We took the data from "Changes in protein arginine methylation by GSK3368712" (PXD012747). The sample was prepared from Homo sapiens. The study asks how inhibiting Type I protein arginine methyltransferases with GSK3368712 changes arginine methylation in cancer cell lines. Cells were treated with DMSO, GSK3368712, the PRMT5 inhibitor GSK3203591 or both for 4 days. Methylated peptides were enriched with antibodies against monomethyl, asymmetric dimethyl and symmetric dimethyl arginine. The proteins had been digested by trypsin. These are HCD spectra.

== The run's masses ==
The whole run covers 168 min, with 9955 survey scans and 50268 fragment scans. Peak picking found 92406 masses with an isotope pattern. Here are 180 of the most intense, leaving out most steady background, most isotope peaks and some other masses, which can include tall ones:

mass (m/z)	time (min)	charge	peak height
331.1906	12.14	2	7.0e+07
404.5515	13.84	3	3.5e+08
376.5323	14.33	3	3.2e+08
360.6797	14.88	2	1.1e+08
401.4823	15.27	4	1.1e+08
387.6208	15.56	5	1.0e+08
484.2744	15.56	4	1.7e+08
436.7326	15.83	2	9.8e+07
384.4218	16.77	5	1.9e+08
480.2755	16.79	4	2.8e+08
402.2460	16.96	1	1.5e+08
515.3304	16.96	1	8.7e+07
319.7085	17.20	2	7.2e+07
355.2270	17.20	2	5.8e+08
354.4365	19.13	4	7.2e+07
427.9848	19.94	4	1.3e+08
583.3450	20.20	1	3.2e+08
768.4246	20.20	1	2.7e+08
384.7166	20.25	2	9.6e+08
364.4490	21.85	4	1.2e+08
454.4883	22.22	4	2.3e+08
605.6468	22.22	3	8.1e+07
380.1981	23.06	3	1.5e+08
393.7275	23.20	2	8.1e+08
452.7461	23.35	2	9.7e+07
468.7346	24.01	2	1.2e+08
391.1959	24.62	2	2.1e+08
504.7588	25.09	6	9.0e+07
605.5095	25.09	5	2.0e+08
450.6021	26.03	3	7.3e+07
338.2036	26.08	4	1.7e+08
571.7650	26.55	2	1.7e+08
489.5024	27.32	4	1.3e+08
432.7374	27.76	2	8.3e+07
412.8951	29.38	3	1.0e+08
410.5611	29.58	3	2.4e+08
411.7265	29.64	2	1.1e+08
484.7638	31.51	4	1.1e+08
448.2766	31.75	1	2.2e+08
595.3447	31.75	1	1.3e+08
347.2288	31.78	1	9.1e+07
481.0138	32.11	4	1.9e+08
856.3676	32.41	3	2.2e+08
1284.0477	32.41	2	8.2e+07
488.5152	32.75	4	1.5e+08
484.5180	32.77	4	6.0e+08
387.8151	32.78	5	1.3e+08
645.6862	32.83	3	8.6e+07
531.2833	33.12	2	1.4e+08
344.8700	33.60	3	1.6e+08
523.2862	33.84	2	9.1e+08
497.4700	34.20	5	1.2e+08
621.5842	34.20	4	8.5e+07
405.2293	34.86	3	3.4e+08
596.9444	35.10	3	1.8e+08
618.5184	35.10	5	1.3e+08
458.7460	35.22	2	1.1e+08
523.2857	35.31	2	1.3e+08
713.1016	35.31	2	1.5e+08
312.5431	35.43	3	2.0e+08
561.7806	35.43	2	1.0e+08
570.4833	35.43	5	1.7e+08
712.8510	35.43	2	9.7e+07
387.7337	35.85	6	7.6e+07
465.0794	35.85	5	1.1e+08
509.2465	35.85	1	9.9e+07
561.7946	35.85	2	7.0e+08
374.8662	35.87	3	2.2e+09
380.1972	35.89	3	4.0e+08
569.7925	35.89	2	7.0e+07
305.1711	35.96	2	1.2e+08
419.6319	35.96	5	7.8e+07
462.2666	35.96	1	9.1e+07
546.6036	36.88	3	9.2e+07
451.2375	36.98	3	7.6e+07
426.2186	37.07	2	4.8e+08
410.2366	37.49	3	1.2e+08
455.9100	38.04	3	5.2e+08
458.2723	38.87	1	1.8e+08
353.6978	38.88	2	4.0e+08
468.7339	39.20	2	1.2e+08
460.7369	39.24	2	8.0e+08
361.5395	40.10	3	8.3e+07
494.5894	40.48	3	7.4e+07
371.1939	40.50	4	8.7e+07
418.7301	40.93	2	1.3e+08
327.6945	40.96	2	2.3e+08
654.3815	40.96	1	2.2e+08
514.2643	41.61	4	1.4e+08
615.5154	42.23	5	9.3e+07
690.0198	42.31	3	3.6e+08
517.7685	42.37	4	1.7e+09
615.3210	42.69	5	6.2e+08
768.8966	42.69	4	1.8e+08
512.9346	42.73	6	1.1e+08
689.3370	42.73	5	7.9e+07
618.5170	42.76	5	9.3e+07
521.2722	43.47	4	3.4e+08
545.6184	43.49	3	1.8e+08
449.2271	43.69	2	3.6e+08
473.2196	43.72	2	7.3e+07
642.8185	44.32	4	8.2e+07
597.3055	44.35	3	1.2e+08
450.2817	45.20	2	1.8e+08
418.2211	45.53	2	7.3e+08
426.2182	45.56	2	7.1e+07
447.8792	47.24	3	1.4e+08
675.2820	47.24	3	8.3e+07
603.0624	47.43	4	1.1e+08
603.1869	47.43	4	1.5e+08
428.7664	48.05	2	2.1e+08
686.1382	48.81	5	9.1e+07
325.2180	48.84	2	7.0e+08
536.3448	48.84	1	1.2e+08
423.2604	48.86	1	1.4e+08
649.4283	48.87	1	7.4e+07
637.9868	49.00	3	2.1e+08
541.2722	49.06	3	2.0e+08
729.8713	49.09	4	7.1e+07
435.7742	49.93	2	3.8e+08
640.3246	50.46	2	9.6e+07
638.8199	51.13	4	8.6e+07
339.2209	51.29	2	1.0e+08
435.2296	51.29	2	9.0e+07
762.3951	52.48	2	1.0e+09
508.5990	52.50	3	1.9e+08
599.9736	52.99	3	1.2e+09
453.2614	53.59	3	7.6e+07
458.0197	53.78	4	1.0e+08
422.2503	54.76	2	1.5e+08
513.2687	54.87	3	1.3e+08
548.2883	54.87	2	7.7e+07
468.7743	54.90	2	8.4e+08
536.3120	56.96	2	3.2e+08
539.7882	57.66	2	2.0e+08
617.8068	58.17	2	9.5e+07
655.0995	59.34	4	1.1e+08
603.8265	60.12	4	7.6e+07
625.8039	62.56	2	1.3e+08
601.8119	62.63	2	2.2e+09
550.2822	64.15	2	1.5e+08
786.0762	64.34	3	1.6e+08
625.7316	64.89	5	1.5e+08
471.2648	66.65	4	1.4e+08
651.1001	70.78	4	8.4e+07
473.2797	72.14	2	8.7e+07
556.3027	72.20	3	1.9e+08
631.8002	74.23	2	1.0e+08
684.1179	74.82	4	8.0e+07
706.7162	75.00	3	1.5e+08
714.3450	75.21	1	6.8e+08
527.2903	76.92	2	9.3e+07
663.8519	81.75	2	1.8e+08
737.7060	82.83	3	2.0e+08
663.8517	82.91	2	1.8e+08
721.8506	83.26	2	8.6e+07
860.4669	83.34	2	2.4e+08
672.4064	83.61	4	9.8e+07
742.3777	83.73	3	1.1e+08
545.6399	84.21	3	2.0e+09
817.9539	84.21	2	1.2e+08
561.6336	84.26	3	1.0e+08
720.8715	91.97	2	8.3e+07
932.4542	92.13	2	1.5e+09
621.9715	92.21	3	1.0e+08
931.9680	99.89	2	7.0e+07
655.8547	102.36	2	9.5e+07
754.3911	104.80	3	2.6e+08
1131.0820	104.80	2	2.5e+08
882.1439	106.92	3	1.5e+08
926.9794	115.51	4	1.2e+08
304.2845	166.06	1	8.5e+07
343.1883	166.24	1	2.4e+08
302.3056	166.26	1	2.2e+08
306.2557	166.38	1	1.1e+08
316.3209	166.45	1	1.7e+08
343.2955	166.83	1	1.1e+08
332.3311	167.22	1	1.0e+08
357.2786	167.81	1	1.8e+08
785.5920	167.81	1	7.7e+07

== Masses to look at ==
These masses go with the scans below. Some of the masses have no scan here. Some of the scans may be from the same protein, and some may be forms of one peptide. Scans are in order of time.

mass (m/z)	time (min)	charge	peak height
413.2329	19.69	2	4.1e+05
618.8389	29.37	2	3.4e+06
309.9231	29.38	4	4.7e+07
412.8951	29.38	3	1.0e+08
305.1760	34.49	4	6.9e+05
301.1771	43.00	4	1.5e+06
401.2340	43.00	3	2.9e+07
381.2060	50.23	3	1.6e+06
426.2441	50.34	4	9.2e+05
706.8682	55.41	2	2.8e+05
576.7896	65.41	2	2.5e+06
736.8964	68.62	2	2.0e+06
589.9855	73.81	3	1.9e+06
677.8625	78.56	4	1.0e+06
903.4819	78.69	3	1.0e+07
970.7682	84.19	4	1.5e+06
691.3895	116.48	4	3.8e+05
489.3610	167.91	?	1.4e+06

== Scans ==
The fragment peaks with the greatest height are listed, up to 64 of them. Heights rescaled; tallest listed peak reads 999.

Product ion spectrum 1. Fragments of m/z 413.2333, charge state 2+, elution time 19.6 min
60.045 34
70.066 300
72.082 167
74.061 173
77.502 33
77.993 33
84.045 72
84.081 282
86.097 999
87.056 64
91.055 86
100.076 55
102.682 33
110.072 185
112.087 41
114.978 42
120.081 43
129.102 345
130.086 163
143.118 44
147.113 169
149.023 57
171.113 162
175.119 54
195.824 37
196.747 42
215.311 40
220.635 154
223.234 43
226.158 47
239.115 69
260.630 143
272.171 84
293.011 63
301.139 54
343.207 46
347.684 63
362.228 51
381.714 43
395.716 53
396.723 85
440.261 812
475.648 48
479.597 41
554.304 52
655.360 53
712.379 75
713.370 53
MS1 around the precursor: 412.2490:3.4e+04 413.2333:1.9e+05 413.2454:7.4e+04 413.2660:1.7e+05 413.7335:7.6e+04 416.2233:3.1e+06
Proposed peptide: LGTNPAPR 0.99
Protein: Decreased expression in renal and prostate cancer protein (DERPC, P0CG12)
Interpreted peaks:
175.119,y1+
272.171,y2+
343.207,y3+
440.261,y4+
220.635,y4++
655.360,y6+
712.379,y7+
171.113,b2+
554.304,b6+
347.684,y7-H2O++
143.118,a2+
70.066,Imm-P
74.061,Imm-T
86.097,Imm-L/I
87.056,Imm-N
112.087,Imm-R-NH3

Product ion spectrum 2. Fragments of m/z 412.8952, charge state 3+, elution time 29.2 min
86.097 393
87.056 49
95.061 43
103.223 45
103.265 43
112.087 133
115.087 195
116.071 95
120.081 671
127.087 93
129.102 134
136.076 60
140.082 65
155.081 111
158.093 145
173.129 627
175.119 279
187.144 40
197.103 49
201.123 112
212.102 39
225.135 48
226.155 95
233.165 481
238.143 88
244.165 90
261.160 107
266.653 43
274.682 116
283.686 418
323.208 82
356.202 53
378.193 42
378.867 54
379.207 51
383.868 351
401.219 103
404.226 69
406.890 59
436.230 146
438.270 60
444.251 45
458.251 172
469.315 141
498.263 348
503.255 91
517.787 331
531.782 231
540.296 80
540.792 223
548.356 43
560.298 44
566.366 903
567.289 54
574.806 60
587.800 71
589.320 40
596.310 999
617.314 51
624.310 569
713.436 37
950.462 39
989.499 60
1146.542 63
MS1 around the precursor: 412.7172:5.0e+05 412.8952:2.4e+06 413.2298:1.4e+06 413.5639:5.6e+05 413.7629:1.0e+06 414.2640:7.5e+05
Proposed peptide: GR(me2)GGFGGR(me2)GGFR 0.90
Protein: Nucleolin (NCL, P19338)
Interpreted peaks:
175.119,y1+
379.207,y3+
436.230,y4+
498.263,y10++
356.202,b4+
560.298,b6+
617.314,b7+
458.251,b10++
531.782,b11++
158.093,y1-NH3+
225.135,b2-NH3+
589.320,a7+
406.890,prec-H2O+++
112.087,Imm-R-NH3
120.081,Imm-F

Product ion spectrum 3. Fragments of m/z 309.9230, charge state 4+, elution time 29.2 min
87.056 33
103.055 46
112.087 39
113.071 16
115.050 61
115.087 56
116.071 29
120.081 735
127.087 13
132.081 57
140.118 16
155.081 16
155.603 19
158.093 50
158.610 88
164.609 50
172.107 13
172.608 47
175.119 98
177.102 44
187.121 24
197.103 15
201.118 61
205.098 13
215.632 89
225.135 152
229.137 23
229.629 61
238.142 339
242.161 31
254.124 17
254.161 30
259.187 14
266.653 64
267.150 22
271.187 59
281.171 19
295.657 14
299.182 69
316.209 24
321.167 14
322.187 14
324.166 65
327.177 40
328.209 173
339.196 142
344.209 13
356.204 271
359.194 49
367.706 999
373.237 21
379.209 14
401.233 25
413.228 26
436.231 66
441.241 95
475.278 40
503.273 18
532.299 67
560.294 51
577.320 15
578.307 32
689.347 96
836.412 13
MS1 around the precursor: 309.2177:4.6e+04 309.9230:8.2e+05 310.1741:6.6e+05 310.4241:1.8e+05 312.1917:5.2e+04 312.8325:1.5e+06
Same neutral mass as scan 2, in a different charge state and at about the same time. Recurring here: scan 2's b4+, b6+, y1+, y3+ and y4+.
Proposed peptide: GR(me2)GGFGGR(me2)GGFR 0.90
Protein: Nucleolin (NCL, P19338)
Interpreted peaks:
175.119,y1+
322.187,y2+
379.209,y3+
436.231,y4+
339.196,y6++
367.706,y7++
441.241,y8++
242.161,b2+
299.182,b3+
356.204,b4+
503.273,b5+
560.294,b6+
158.093,y1-NH3+
359.194,y7-NH3++
225.135,b2-NH3+
113.071,b2-NH3++
281.171,b3-H2O+
271.187,a3+
328.209,a4+
475.278,a5+
532.299,a6+
87.056,internal-GG-CO
115.050,internal-GG
177.102,internal-GF-CO
205.098,internal-GF
112.087,Imm-R-NH3
120.081,Imm-F

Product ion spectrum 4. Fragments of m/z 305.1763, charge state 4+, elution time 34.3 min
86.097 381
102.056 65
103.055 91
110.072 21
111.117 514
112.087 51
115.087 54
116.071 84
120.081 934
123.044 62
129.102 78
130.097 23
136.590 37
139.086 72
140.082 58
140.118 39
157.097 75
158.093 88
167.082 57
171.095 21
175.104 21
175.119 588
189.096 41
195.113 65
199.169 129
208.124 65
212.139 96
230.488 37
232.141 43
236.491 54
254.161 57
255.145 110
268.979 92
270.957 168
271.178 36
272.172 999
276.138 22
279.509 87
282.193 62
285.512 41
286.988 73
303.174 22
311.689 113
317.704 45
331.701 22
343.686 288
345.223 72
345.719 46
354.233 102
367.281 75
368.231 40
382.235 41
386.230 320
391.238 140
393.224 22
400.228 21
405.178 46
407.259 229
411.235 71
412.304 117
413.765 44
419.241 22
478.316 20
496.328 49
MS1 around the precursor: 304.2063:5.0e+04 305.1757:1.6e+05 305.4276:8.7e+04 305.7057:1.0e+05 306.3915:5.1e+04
Proposed peptide: M(ox)KEPR(me2)IFPR 0.85; or none of these 0.15
Protein: Decreased expression in renal and prostate cancer protein (DERPC, P0CG12)
Interpreted peaks:
175.119,y1+
272.172,y2+
136.590,y2++
419.241,y3+
407.259,y6++
276.138,b2+
405.178,b3+
343.686,b5++
400.228,b6++
158.093,y1-NH3+
254.161,y2-H2O+
255.145,y2-NH3+
212.139,b2-CH4SO+
282.193,internal-PR(me2)
393.224,internal-EPR(me2)-H2O
411.235,internal-EPR(me2)
86.097,Imm-L/I
102.056,Imm-E
112.087,Imm-R-NH3
120.081,Imm-F

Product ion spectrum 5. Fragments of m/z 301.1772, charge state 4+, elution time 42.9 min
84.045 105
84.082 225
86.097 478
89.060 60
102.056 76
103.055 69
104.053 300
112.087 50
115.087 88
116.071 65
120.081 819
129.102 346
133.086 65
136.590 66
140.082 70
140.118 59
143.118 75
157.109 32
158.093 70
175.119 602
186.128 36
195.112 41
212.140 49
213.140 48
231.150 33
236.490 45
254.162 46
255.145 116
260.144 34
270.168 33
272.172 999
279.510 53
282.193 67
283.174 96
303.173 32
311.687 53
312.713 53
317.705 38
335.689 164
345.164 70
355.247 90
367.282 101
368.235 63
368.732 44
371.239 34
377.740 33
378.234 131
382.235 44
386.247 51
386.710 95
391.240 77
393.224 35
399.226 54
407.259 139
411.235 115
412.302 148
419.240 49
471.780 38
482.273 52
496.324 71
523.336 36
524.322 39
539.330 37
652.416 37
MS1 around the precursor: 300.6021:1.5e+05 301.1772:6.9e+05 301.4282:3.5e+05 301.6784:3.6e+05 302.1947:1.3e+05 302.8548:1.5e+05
Relative to scan 4, the neutral mass is about 16.00 Da lighter. Recurring here: that scan's y1+, y2+, y2++, y3+ and y6++. Moved by the same mass, divided by the ion's charge: that scan's b2+ to 260.144, b5++ to 335.689.
Proposed peptide: MKEPR(me2)IFPR 0.85; or none of these 0.15
Protein: Decreased expression in renal and prostate cancer protein (DERPC, P0CG12)
Interpreted peaks:
175.119,y1+
272.172,y2+
136.590,y2++
419.240,y3+
407.259,y6++
471.780,y7++
260.144,b2+
335.689,b5++
157.109,y1-H2O+
158.093,y1-NH3+
254.162,y2-H2O+
255.145,y2-NH3+
282.193,internal-PR(me2)
393.224,internal-EPR(me2)-H2O
411.235,internal-EPR(me2)
524.322,internal-EPR(me2)I
539.330,internal-KEPR(me2)
84.045,Imm-E-H2O
84.082,Imm-K-NH3
86.097,Imm-L/I
102.056,Imm-E
104.053,Imm-M
112.087,Imm-R-NH3
120.081,Imm-F

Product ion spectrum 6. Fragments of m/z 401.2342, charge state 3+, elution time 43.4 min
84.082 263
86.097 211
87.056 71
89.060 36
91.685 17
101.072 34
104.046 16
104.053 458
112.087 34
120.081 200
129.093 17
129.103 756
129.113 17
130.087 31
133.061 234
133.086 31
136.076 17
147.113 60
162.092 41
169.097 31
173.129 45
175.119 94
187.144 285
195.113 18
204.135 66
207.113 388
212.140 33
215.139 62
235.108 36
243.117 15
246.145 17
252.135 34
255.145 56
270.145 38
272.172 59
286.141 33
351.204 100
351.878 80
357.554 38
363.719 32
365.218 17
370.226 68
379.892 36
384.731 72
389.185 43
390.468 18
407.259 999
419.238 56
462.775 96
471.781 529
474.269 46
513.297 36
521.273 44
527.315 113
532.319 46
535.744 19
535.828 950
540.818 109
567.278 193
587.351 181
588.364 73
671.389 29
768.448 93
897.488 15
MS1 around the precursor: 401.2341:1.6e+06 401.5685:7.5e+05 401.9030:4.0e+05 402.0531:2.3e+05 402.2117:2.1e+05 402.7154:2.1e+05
The same neutral mass as scan 5, at another charge and at about the same time. Recurring here: that scan's y1+, y2+, y3+, y6++ and y7++.
Proposed peptide: MKEPR(me2)IFPR 0.85; or none of these 0.15
Protein: Decreased expression in renal and prostate cancer protein (DERPC, P0CG12)
Interpreted peaks:
175.119,y1+
272.172,y2+
419.238,y3+
532.319,y4+
407.259,y6++
471.781,y7++
535.828,y8++
357.554,y8+++
389.185,b3+
255.145,y2-NH3+
462.775,y7-H2O++
527.315,y8-NH3++
243.117,b2-NH3+
235.108,b4-NH3++
84.082,Imm-K-NH3
86.097,Imm-L/I
104.053,Imm-M
112.087,Imm-R-NH3
120.081,Imm-F
129.113,Imm-R

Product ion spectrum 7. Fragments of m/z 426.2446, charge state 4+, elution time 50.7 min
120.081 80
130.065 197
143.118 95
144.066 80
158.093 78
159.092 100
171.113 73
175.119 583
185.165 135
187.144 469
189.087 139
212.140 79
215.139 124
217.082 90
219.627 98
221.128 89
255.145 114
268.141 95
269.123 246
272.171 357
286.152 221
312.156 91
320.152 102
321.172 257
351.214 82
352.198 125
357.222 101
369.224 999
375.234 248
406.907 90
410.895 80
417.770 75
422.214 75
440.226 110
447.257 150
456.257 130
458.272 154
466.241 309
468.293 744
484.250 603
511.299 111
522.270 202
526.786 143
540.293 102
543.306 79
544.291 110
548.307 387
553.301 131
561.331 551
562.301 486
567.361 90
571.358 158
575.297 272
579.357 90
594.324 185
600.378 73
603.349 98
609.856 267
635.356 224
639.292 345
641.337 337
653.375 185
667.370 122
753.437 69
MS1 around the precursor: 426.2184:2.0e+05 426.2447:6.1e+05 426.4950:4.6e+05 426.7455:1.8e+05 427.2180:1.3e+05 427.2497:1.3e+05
Proposed peptide: ERPTPWTR(me2)APLPPR 0.90
Protein: Decreased expression in renal and prostate cancer protein (DERPC, P0CG12)
Interpreted peaks:
175.119,y1+
272.171,y2+
369.224,y3+
579.357,y5+
417.770,y7++
468.293,y8++
561.331,y9++
609.856,y10++
406.907,y10+++
286.152,b2+
484.250,b4+
526.786,b8++
562.301,b9++
667.370,b11++
158.093,y1-NH3+
255.145,y2-NH3+
351.214,y3-H2O+
352.198,y3-NH3+
268.141,b2-H2O+
269.123,b2-NH3+
466.241,b4-H2O+
553.301,b9-H2O++
456.257,a4+
357.222,internal-TR(me2)A
543.306,internal-WTR(me2)A
159.092,Imm-W

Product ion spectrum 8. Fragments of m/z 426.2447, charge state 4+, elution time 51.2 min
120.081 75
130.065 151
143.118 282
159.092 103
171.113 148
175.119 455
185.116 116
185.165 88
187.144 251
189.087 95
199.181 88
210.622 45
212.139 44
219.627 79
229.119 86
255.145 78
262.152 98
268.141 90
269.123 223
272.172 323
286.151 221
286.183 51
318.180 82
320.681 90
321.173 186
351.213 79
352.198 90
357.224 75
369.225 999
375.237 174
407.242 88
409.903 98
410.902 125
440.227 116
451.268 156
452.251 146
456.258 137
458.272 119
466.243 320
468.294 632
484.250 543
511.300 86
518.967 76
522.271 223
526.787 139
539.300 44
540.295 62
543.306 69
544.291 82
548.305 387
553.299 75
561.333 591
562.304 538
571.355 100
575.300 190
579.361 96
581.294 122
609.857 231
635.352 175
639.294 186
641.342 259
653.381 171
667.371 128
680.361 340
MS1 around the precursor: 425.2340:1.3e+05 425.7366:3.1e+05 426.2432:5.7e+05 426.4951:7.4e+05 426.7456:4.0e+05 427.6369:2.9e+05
Same precursor as scan 7. Recurring here: scan 7's b11++, y1+, y2+, y3+, y5+, y8++, y9++ and y10++.
Proposed peptide: ERPTPWTR(me2)APLPPR 0.85; or none of these 0.15
Protein: Decreased expression in renal and prostate cancer protein (DERPC, P0CG12)
Interpreted peaks:
175.119,y1+
272.172,y2+
369.225,y3+
185.116,y3++
579.361,y5+
468.294,y8++
561.333,y9++
609.857,y10++
286.151,b2+
484.250,b4+
526.787,b8++
562.304,b9++
667.371,b11++
255.145,y2-NH3+
351.213,y3-H2O+
352.198,y3-NH3+
268.141,b2-H2O+
269.123,b2-NH3+
466.243,b4-H2O+
553.299,b9-H2O++
456.258,a4+
357.224,internal-TR(me2)A
543.306,internal-WTR(me2)A
159.092,Imm-W

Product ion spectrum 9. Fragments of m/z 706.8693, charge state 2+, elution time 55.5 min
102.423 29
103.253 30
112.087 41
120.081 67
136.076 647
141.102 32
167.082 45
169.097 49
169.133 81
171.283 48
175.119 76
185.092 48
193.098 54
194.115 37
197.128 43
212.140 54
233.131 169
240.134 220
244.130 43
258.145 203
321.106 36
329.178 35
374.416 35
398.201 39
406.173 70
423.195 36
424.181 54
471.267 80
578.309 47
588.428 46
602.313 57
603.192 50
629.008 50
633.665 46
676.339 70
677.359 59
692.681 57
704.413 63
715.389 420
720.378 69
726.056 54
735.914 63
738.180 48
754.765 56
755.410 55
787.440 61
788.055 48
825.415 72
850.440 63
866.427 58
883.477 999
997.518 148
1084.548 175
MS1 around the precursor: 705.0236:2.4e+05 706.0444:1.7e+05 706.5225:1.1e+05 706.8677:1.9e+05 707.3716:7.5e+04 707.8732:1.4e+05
Proposed peptide: GSLASNPAPFPAGAR 0.99
Protein: Decreased expression in renal and prostate cancer protein (DERPC, P0CG12)
Interpreted peaks:
175.119,y1+
471.267,y5+
715.389,y7+
883.477,y9+
997.518,y10+
1084.548,y11+
258.145,b3+
329.178,b4+
240.134,b3-H2O+
398.201,b5-H2O+
141.102,internal-PA-CO
169.097,internal-PA
112.087,Imm-R-NH3
120.081,Imm-F

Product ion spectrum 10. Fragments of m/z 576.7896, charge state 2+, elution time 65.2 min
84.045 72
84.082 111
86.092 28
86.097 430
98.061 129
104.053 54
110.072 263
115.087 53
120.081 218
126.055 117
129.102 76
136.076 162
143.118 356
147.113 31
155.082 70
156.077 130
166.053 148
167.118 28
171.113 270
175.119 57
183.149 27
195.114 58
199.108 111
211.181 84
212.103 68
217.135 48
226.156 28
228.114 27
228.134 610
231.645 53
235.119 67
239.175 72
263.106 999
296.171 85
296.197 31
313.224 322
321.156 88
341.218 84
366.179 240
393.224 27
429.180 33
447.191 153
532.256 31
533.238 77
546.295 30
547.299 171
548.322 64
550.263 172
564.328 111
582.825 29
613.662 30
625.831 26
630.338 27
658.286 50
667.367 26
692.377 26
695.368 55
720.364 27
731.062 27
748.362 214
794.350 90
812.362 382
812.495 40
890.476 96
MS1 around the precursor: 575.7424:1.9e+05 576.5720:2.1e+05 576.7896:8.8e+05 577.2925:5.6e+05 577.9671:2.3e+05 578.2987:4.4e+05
Proposed peptide: GIGLPGPNPSPM(ox) 0.99
Protein: Decreased expression in renal and prostate cancer protein (DERPC, P0CG12)
Interpreted peaks:
166.053,y1+
263.106,y2+
447.191,y4+
658.286,y6+
812.362,y8+
171.113,b2+
228.134,b3+
341.218,b4+
890.476,b10+
199.108,y2-CH4SO+
429.180,y4-H2O+
748.362,y8-CH4SO+
794.350,y8-H2O+
143.118,a2+
313.224,a4+
155.082,internal-PG
212.103,internal-PN
366.179,internal-PGPN
550.263,internal-PGPNPS
86.097,Imm-L/I
104.053,Imm-M

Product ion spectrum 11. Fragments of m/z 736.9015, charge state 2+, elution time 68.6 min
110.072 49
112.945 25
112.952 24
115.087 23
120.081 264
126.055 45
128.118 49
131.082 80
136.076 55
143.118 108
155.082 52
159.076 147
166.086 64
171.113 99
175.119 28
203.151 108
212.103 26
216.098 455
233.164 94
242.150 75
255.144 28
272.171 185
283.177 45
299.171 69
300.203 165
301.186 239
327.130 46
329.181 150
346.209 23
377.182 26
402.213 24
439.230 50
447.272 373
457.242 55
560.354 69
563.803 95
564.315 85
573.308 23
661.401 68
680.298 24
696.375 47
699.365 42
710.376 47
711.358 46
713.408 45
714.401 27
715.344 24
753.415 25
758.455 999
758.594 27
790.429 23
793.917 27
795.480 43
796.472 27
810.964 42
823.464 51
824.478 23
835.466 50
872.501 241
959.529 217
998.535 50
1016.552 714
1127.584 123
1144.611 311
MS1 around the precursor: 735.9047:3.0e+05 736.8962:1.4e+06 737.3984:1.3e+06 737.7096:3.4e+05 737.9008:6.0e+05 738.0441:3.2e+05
Proposed peptide: SAGLQGSNPTIFPR(me2) 0.90
Protein: Decreased expression in renal and prostate cancer protein (DERPC, P0CG12)
Interpreted peaks:
203.151,y1+
300.203,y2+
447.272,y3+
560.354,y4+
661.401,y5+
758.455,y6+
872.501,y7+
959.529,y8+
1016.552,y9+
1144.611,y10+
159.076,b2+
216.098,b3+
329.181,b4+
457.242,b5+
715.344,b8+
283.177,y2-NH3+
998.535,y9-H2O+
1127.584,y10-NH3+
563.803,y10-H2O++
439.230,b5-H2O+
131.082,a2+
301.186,a4+
143.118,internal-GL-CO
171.113,internal-GL
212.103,internal-NP
242.150,internal-LQ
299.171,internal-GLQ
120.081,Imm-F

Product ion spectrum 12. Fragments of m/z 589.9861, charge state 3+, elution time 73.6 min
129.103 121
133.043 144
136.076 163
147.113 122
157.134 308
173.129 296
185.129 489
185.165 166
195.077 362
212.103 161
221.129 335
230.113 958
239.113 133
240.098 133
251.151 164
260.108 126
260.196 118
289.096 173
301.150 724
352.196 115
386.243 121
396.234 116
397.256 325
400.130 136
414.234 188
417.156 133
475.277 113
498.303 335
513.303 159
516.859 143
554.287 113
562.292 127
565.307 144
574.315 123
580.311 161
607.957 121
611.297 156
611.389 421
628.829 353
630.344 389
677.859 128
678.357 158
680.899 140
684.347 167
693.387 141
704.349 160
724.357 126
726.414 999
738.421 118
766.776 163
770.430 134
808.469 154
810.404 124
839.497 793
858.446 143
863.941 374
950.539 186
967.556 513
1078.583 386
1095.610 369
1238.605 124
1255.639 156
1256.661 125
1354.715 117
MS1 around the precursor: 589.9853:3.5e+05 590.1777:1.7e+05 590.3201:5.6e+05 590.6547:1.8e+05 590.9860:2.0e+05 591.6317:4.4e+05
Proposed peptide: TQAIVC(cam)QQLDLTHLK 0.99
Protein: ATP-binding cassette sub-family E member 1 (ABCE1, P61221)
Interpreted peaks:
147.113,y1+
260.196,y2+
397.256,y3+
498.303,y4+
611.389,y5+
726.414,y6+
839.497,y7+
967.556,y8+
1095.610,y9+
1255.639,y10+
1354.715,y11+
677.859,y11++
230.113,b2+
301.150,b3+
414.234,b4+
513.303,b5+
129.103,y1-H2O+
475.277,y8-H2O++
1078.583,y9-NH3+
212.103,b2-H2O+
386.243,a4+
157.134,internal-AI-CO
185.129,internal-AI
239.113,internal-TH
251.151,internal-HL
260.108,internal-VC(cam)
289.096,internal-C(cam)Q
352.196,internal-LTH
417.156,internal-C(cam)QQ
133.043,Imm-C(cam)
678.357,y11++ iso1

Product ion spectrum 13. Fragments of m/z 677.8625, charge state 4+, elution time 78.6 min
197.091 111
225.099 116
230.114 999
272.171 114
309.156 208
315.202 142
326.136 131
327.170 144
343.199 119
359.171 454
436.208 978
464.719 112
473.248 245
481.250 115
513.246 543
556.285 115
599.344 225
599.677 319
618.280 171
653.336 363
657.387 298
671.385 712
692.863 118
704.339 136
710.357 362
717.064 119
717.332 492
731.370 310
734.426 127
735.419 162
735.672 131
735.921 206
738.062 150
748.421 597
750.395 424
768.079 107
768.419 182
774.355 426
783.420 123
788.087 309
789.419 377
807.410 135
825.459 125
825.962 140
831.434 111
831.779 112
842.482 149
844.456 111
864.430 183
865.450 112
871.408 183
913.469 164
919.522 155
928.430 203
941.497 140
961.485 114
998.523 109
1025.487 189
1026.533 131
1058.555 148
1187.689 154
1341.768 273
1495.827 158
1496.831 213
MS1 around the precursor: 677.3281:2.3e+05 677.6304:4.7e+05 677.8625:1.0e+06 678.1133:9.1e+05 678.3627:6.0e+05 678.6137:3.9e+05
Proposed peptide: TGALPGPGPLSNPR(me2)LGGLPGPGPM(ox)SNPR 0.35; or none of these 0.65
Protein: Decreased expression in renal and prostate cancer protein (DERPC, P0CG12), if the peptide is right
Interpreted peaks:
272.171,y2+
473.248,y4+
717.332,y6+
359.171,y6++
774.355,y7+
871.408,y8+
436.208,y8++
928.430,y9+
464.719,y9++
1025.487,y10+
513.246,y10++
738.062,y22+++
789.419,y24+++
230.114,b3+
343.199,b4+
842.482,b18++
919.522,b20++
556.285,y5-CH4SO+
653.336,y6-CH4SO+
327.170,y6-CH4SO++
710.357,y7-CH4SO+
807.410,y8-CH4SO+
864.430,y9-CH4SO+
961.485,y10-CH4SO+
481.250,y10-CH4SO++
1495.827,b16-H2O+
1496.831,b16-NH3+
748.421,b16-H2O++
315.202,a4+
309.156,internal-PGPG

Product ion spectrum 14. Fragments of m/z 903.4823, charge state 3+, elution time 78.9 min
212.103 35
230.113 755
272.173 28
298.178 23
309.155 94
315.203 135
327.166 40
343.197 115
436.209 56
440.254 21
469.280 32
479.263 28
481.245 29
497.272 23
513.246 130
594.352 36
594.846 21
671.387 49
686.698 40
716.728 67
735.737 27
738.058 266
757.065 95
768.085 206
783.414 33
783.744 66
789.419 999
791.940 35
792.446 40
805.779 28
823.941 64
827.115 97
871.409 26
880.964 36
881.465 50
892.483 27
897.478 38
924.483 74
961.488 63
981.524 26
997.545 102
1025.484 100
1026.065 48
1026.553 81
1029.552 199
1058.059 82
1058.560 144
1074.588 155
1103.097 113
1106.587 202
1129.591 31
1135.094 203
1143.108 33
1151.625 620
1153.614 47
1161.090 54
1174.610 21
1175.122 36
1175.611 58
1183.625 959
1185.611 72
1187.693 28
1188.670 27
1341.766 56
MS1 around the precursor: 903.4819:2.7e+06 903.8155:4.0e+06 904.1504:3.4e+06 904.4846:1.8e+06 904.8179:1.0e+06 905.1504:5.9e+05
Proposed peptide: TGALPGPGPLSNPR(me2)LGGLPGPGPM(ox)SNPR 0.35; or none of these 0.65
Protein: Decreased expression in renal and prostate cancer protein (DERPC, P0CG12), if the peptide is right
Interpreted peaks:
272.173,y2+
871.409,y8+
436.209,y8++
1025.484,y10+
513.246,y10++
823.941,y16++
880.964,y17++
924.483,y18++
1029.552,y20++
1058.059,y21++
1106.587,y22++
1135.094,y23++
1183.625,y24++
827.115,y25+++
230.113,b3+
343.197,b4+
440.254,b5+
497.272,b6+
961.488,y10-CH4SO+
481.245,y10-CH4SO++
791.940,y16-CH4SO++
892.483,y18-CH4SO++
997.545,y20-CH4SO++
1026.065,y21-CH4SO++
1074.588,y22-CH4SO++
1103.097,y23-CH4SO++
1151.625,y24-CH4SO++
1174.610,y24-H2O++
1175.122,y24-NH3++
212.103,b3-H2O+
479.263,b6-H2O+
1153.614,b25-NH3++
315.203,a4+
469.280,a6+
897.478,prec-H2O+++
298.178,internal-PLS
309.155,internal-PGPG
792.446,y16-CH4SO++ iso1
881.465,y17++ iso1
1058.560,y21++ iso1

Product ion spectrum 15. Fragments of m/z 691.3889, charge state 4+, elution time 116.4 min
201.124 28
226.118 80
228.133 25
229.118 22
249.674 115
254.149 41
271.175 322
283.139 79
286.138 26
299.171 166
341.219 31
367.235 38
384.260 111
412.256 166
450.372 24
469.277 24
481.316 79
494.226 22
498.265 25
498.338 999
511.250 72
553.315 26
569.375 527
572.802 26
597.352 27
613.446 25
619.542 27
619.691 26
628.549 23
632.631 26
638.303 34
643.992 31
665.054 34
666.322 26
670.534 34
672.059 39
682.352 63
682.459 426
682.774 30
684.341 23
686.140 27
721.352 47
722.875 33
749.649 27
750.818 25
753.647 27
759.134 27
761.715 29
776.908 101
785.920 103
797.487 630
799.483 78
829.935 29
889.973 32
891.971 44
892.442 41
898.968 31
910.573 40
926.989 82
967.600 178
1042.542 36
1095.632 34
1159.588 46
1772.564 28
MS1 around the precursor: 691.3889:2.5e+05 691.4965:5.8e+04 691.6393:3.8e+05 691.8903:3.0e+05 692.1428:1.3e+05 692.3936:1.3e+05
Proposed peptide: (me2)-AGGLLGTGSGLNLRM(ox)AGPQGLDLAPILR 0.40; or none of these 0.60
Protein: Decreased expression in renal and prostate cancer protein (DERPC, P0CG12), if the peptide is right
Interpreted peaks:
498.338,y4+
249.674,y4++
569.375,y5+
682.459,y6+
797.487,y7+
910.573,y8+
967.600,y9+
785.920,b17++
926.989,b20++
271.175,y2-NH3+
384.260,y3-NH3+
481.316,y4-NH3+
776.908,b17-H2O++
889.973,b19-NH3++
201.124,internal-LD-CO
226.118,internal-PQ
228.133,internal-LN
229.118,internal-LD
283.139,internal-GPQ
286.138,internal-GLD
299.171,internal-QGL
341.219,internal-LNL
511.250,internal-PQGLD

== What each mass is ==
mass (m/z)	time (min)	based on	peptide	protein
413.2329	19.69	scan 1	LGTNPAPR	DERPC
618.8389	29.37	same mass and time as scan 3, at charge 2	GR(me2)GGFGGR(me2)GGFR	NCL
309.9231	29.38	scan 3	GR(me2)GGFGGR(me2)GGFR	NCL
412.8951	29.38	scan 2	GR(me2)GGFGGR(me2)GGFR	NCL
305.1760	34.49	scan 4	M(ox)KEPR(me2)IFPR	DERPC
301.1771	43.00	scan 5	MKEPR(me2)IFPR	DERPC
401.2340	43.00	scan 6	MKEPR(me2)IFPR	DERPC
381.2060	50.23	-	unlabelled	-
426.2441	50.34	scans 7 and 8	ERPTPWTR(me2)APLPPR	DERPC
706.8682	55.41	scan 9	GSLASNPAPFPAGAR	DERPC
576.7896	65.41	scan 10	GIGLPGPNPSPM(ox)	DERPC
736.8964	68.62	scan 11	SAGLQGSNPTIFPR(me2)	DERPC
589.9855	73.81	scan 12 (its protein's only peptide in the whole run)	TQAIVC(cam)QQLDLTHLK	ABCE1 (rests on one peptide)
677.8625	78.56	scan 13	TGALPGPGPLSNPR(me2)LGGLPGPGPM(ox)SNPR (only a guess)	DERPC, if the peptide is right
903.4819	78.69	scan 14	TGALPGPGPLSNPR(me2)LGGLPGPGPM(ox)SNPR (only a guess)	DERPC, if the peptide is right
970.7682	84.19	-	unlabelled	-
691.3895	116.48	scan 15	(me2)-AGGLLGTGSGLNLRM(ox)AGPQGLDLAPILR (only a guess)	DERPC, if the peptide is right
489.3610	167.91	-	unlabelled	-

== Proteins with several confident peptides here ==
- Scans 1, 4, 5, 6, 7, 8, 9, 10 and 11: 6 peptides of Decreased expression in renal and prostate cancer protein (DERPC, P0CG12). These scans cover residues 1-23, 77-91, 218-225, 323-334 and 388-401 of its 524 residues. Scans 13, 14 and 15 may belong here too.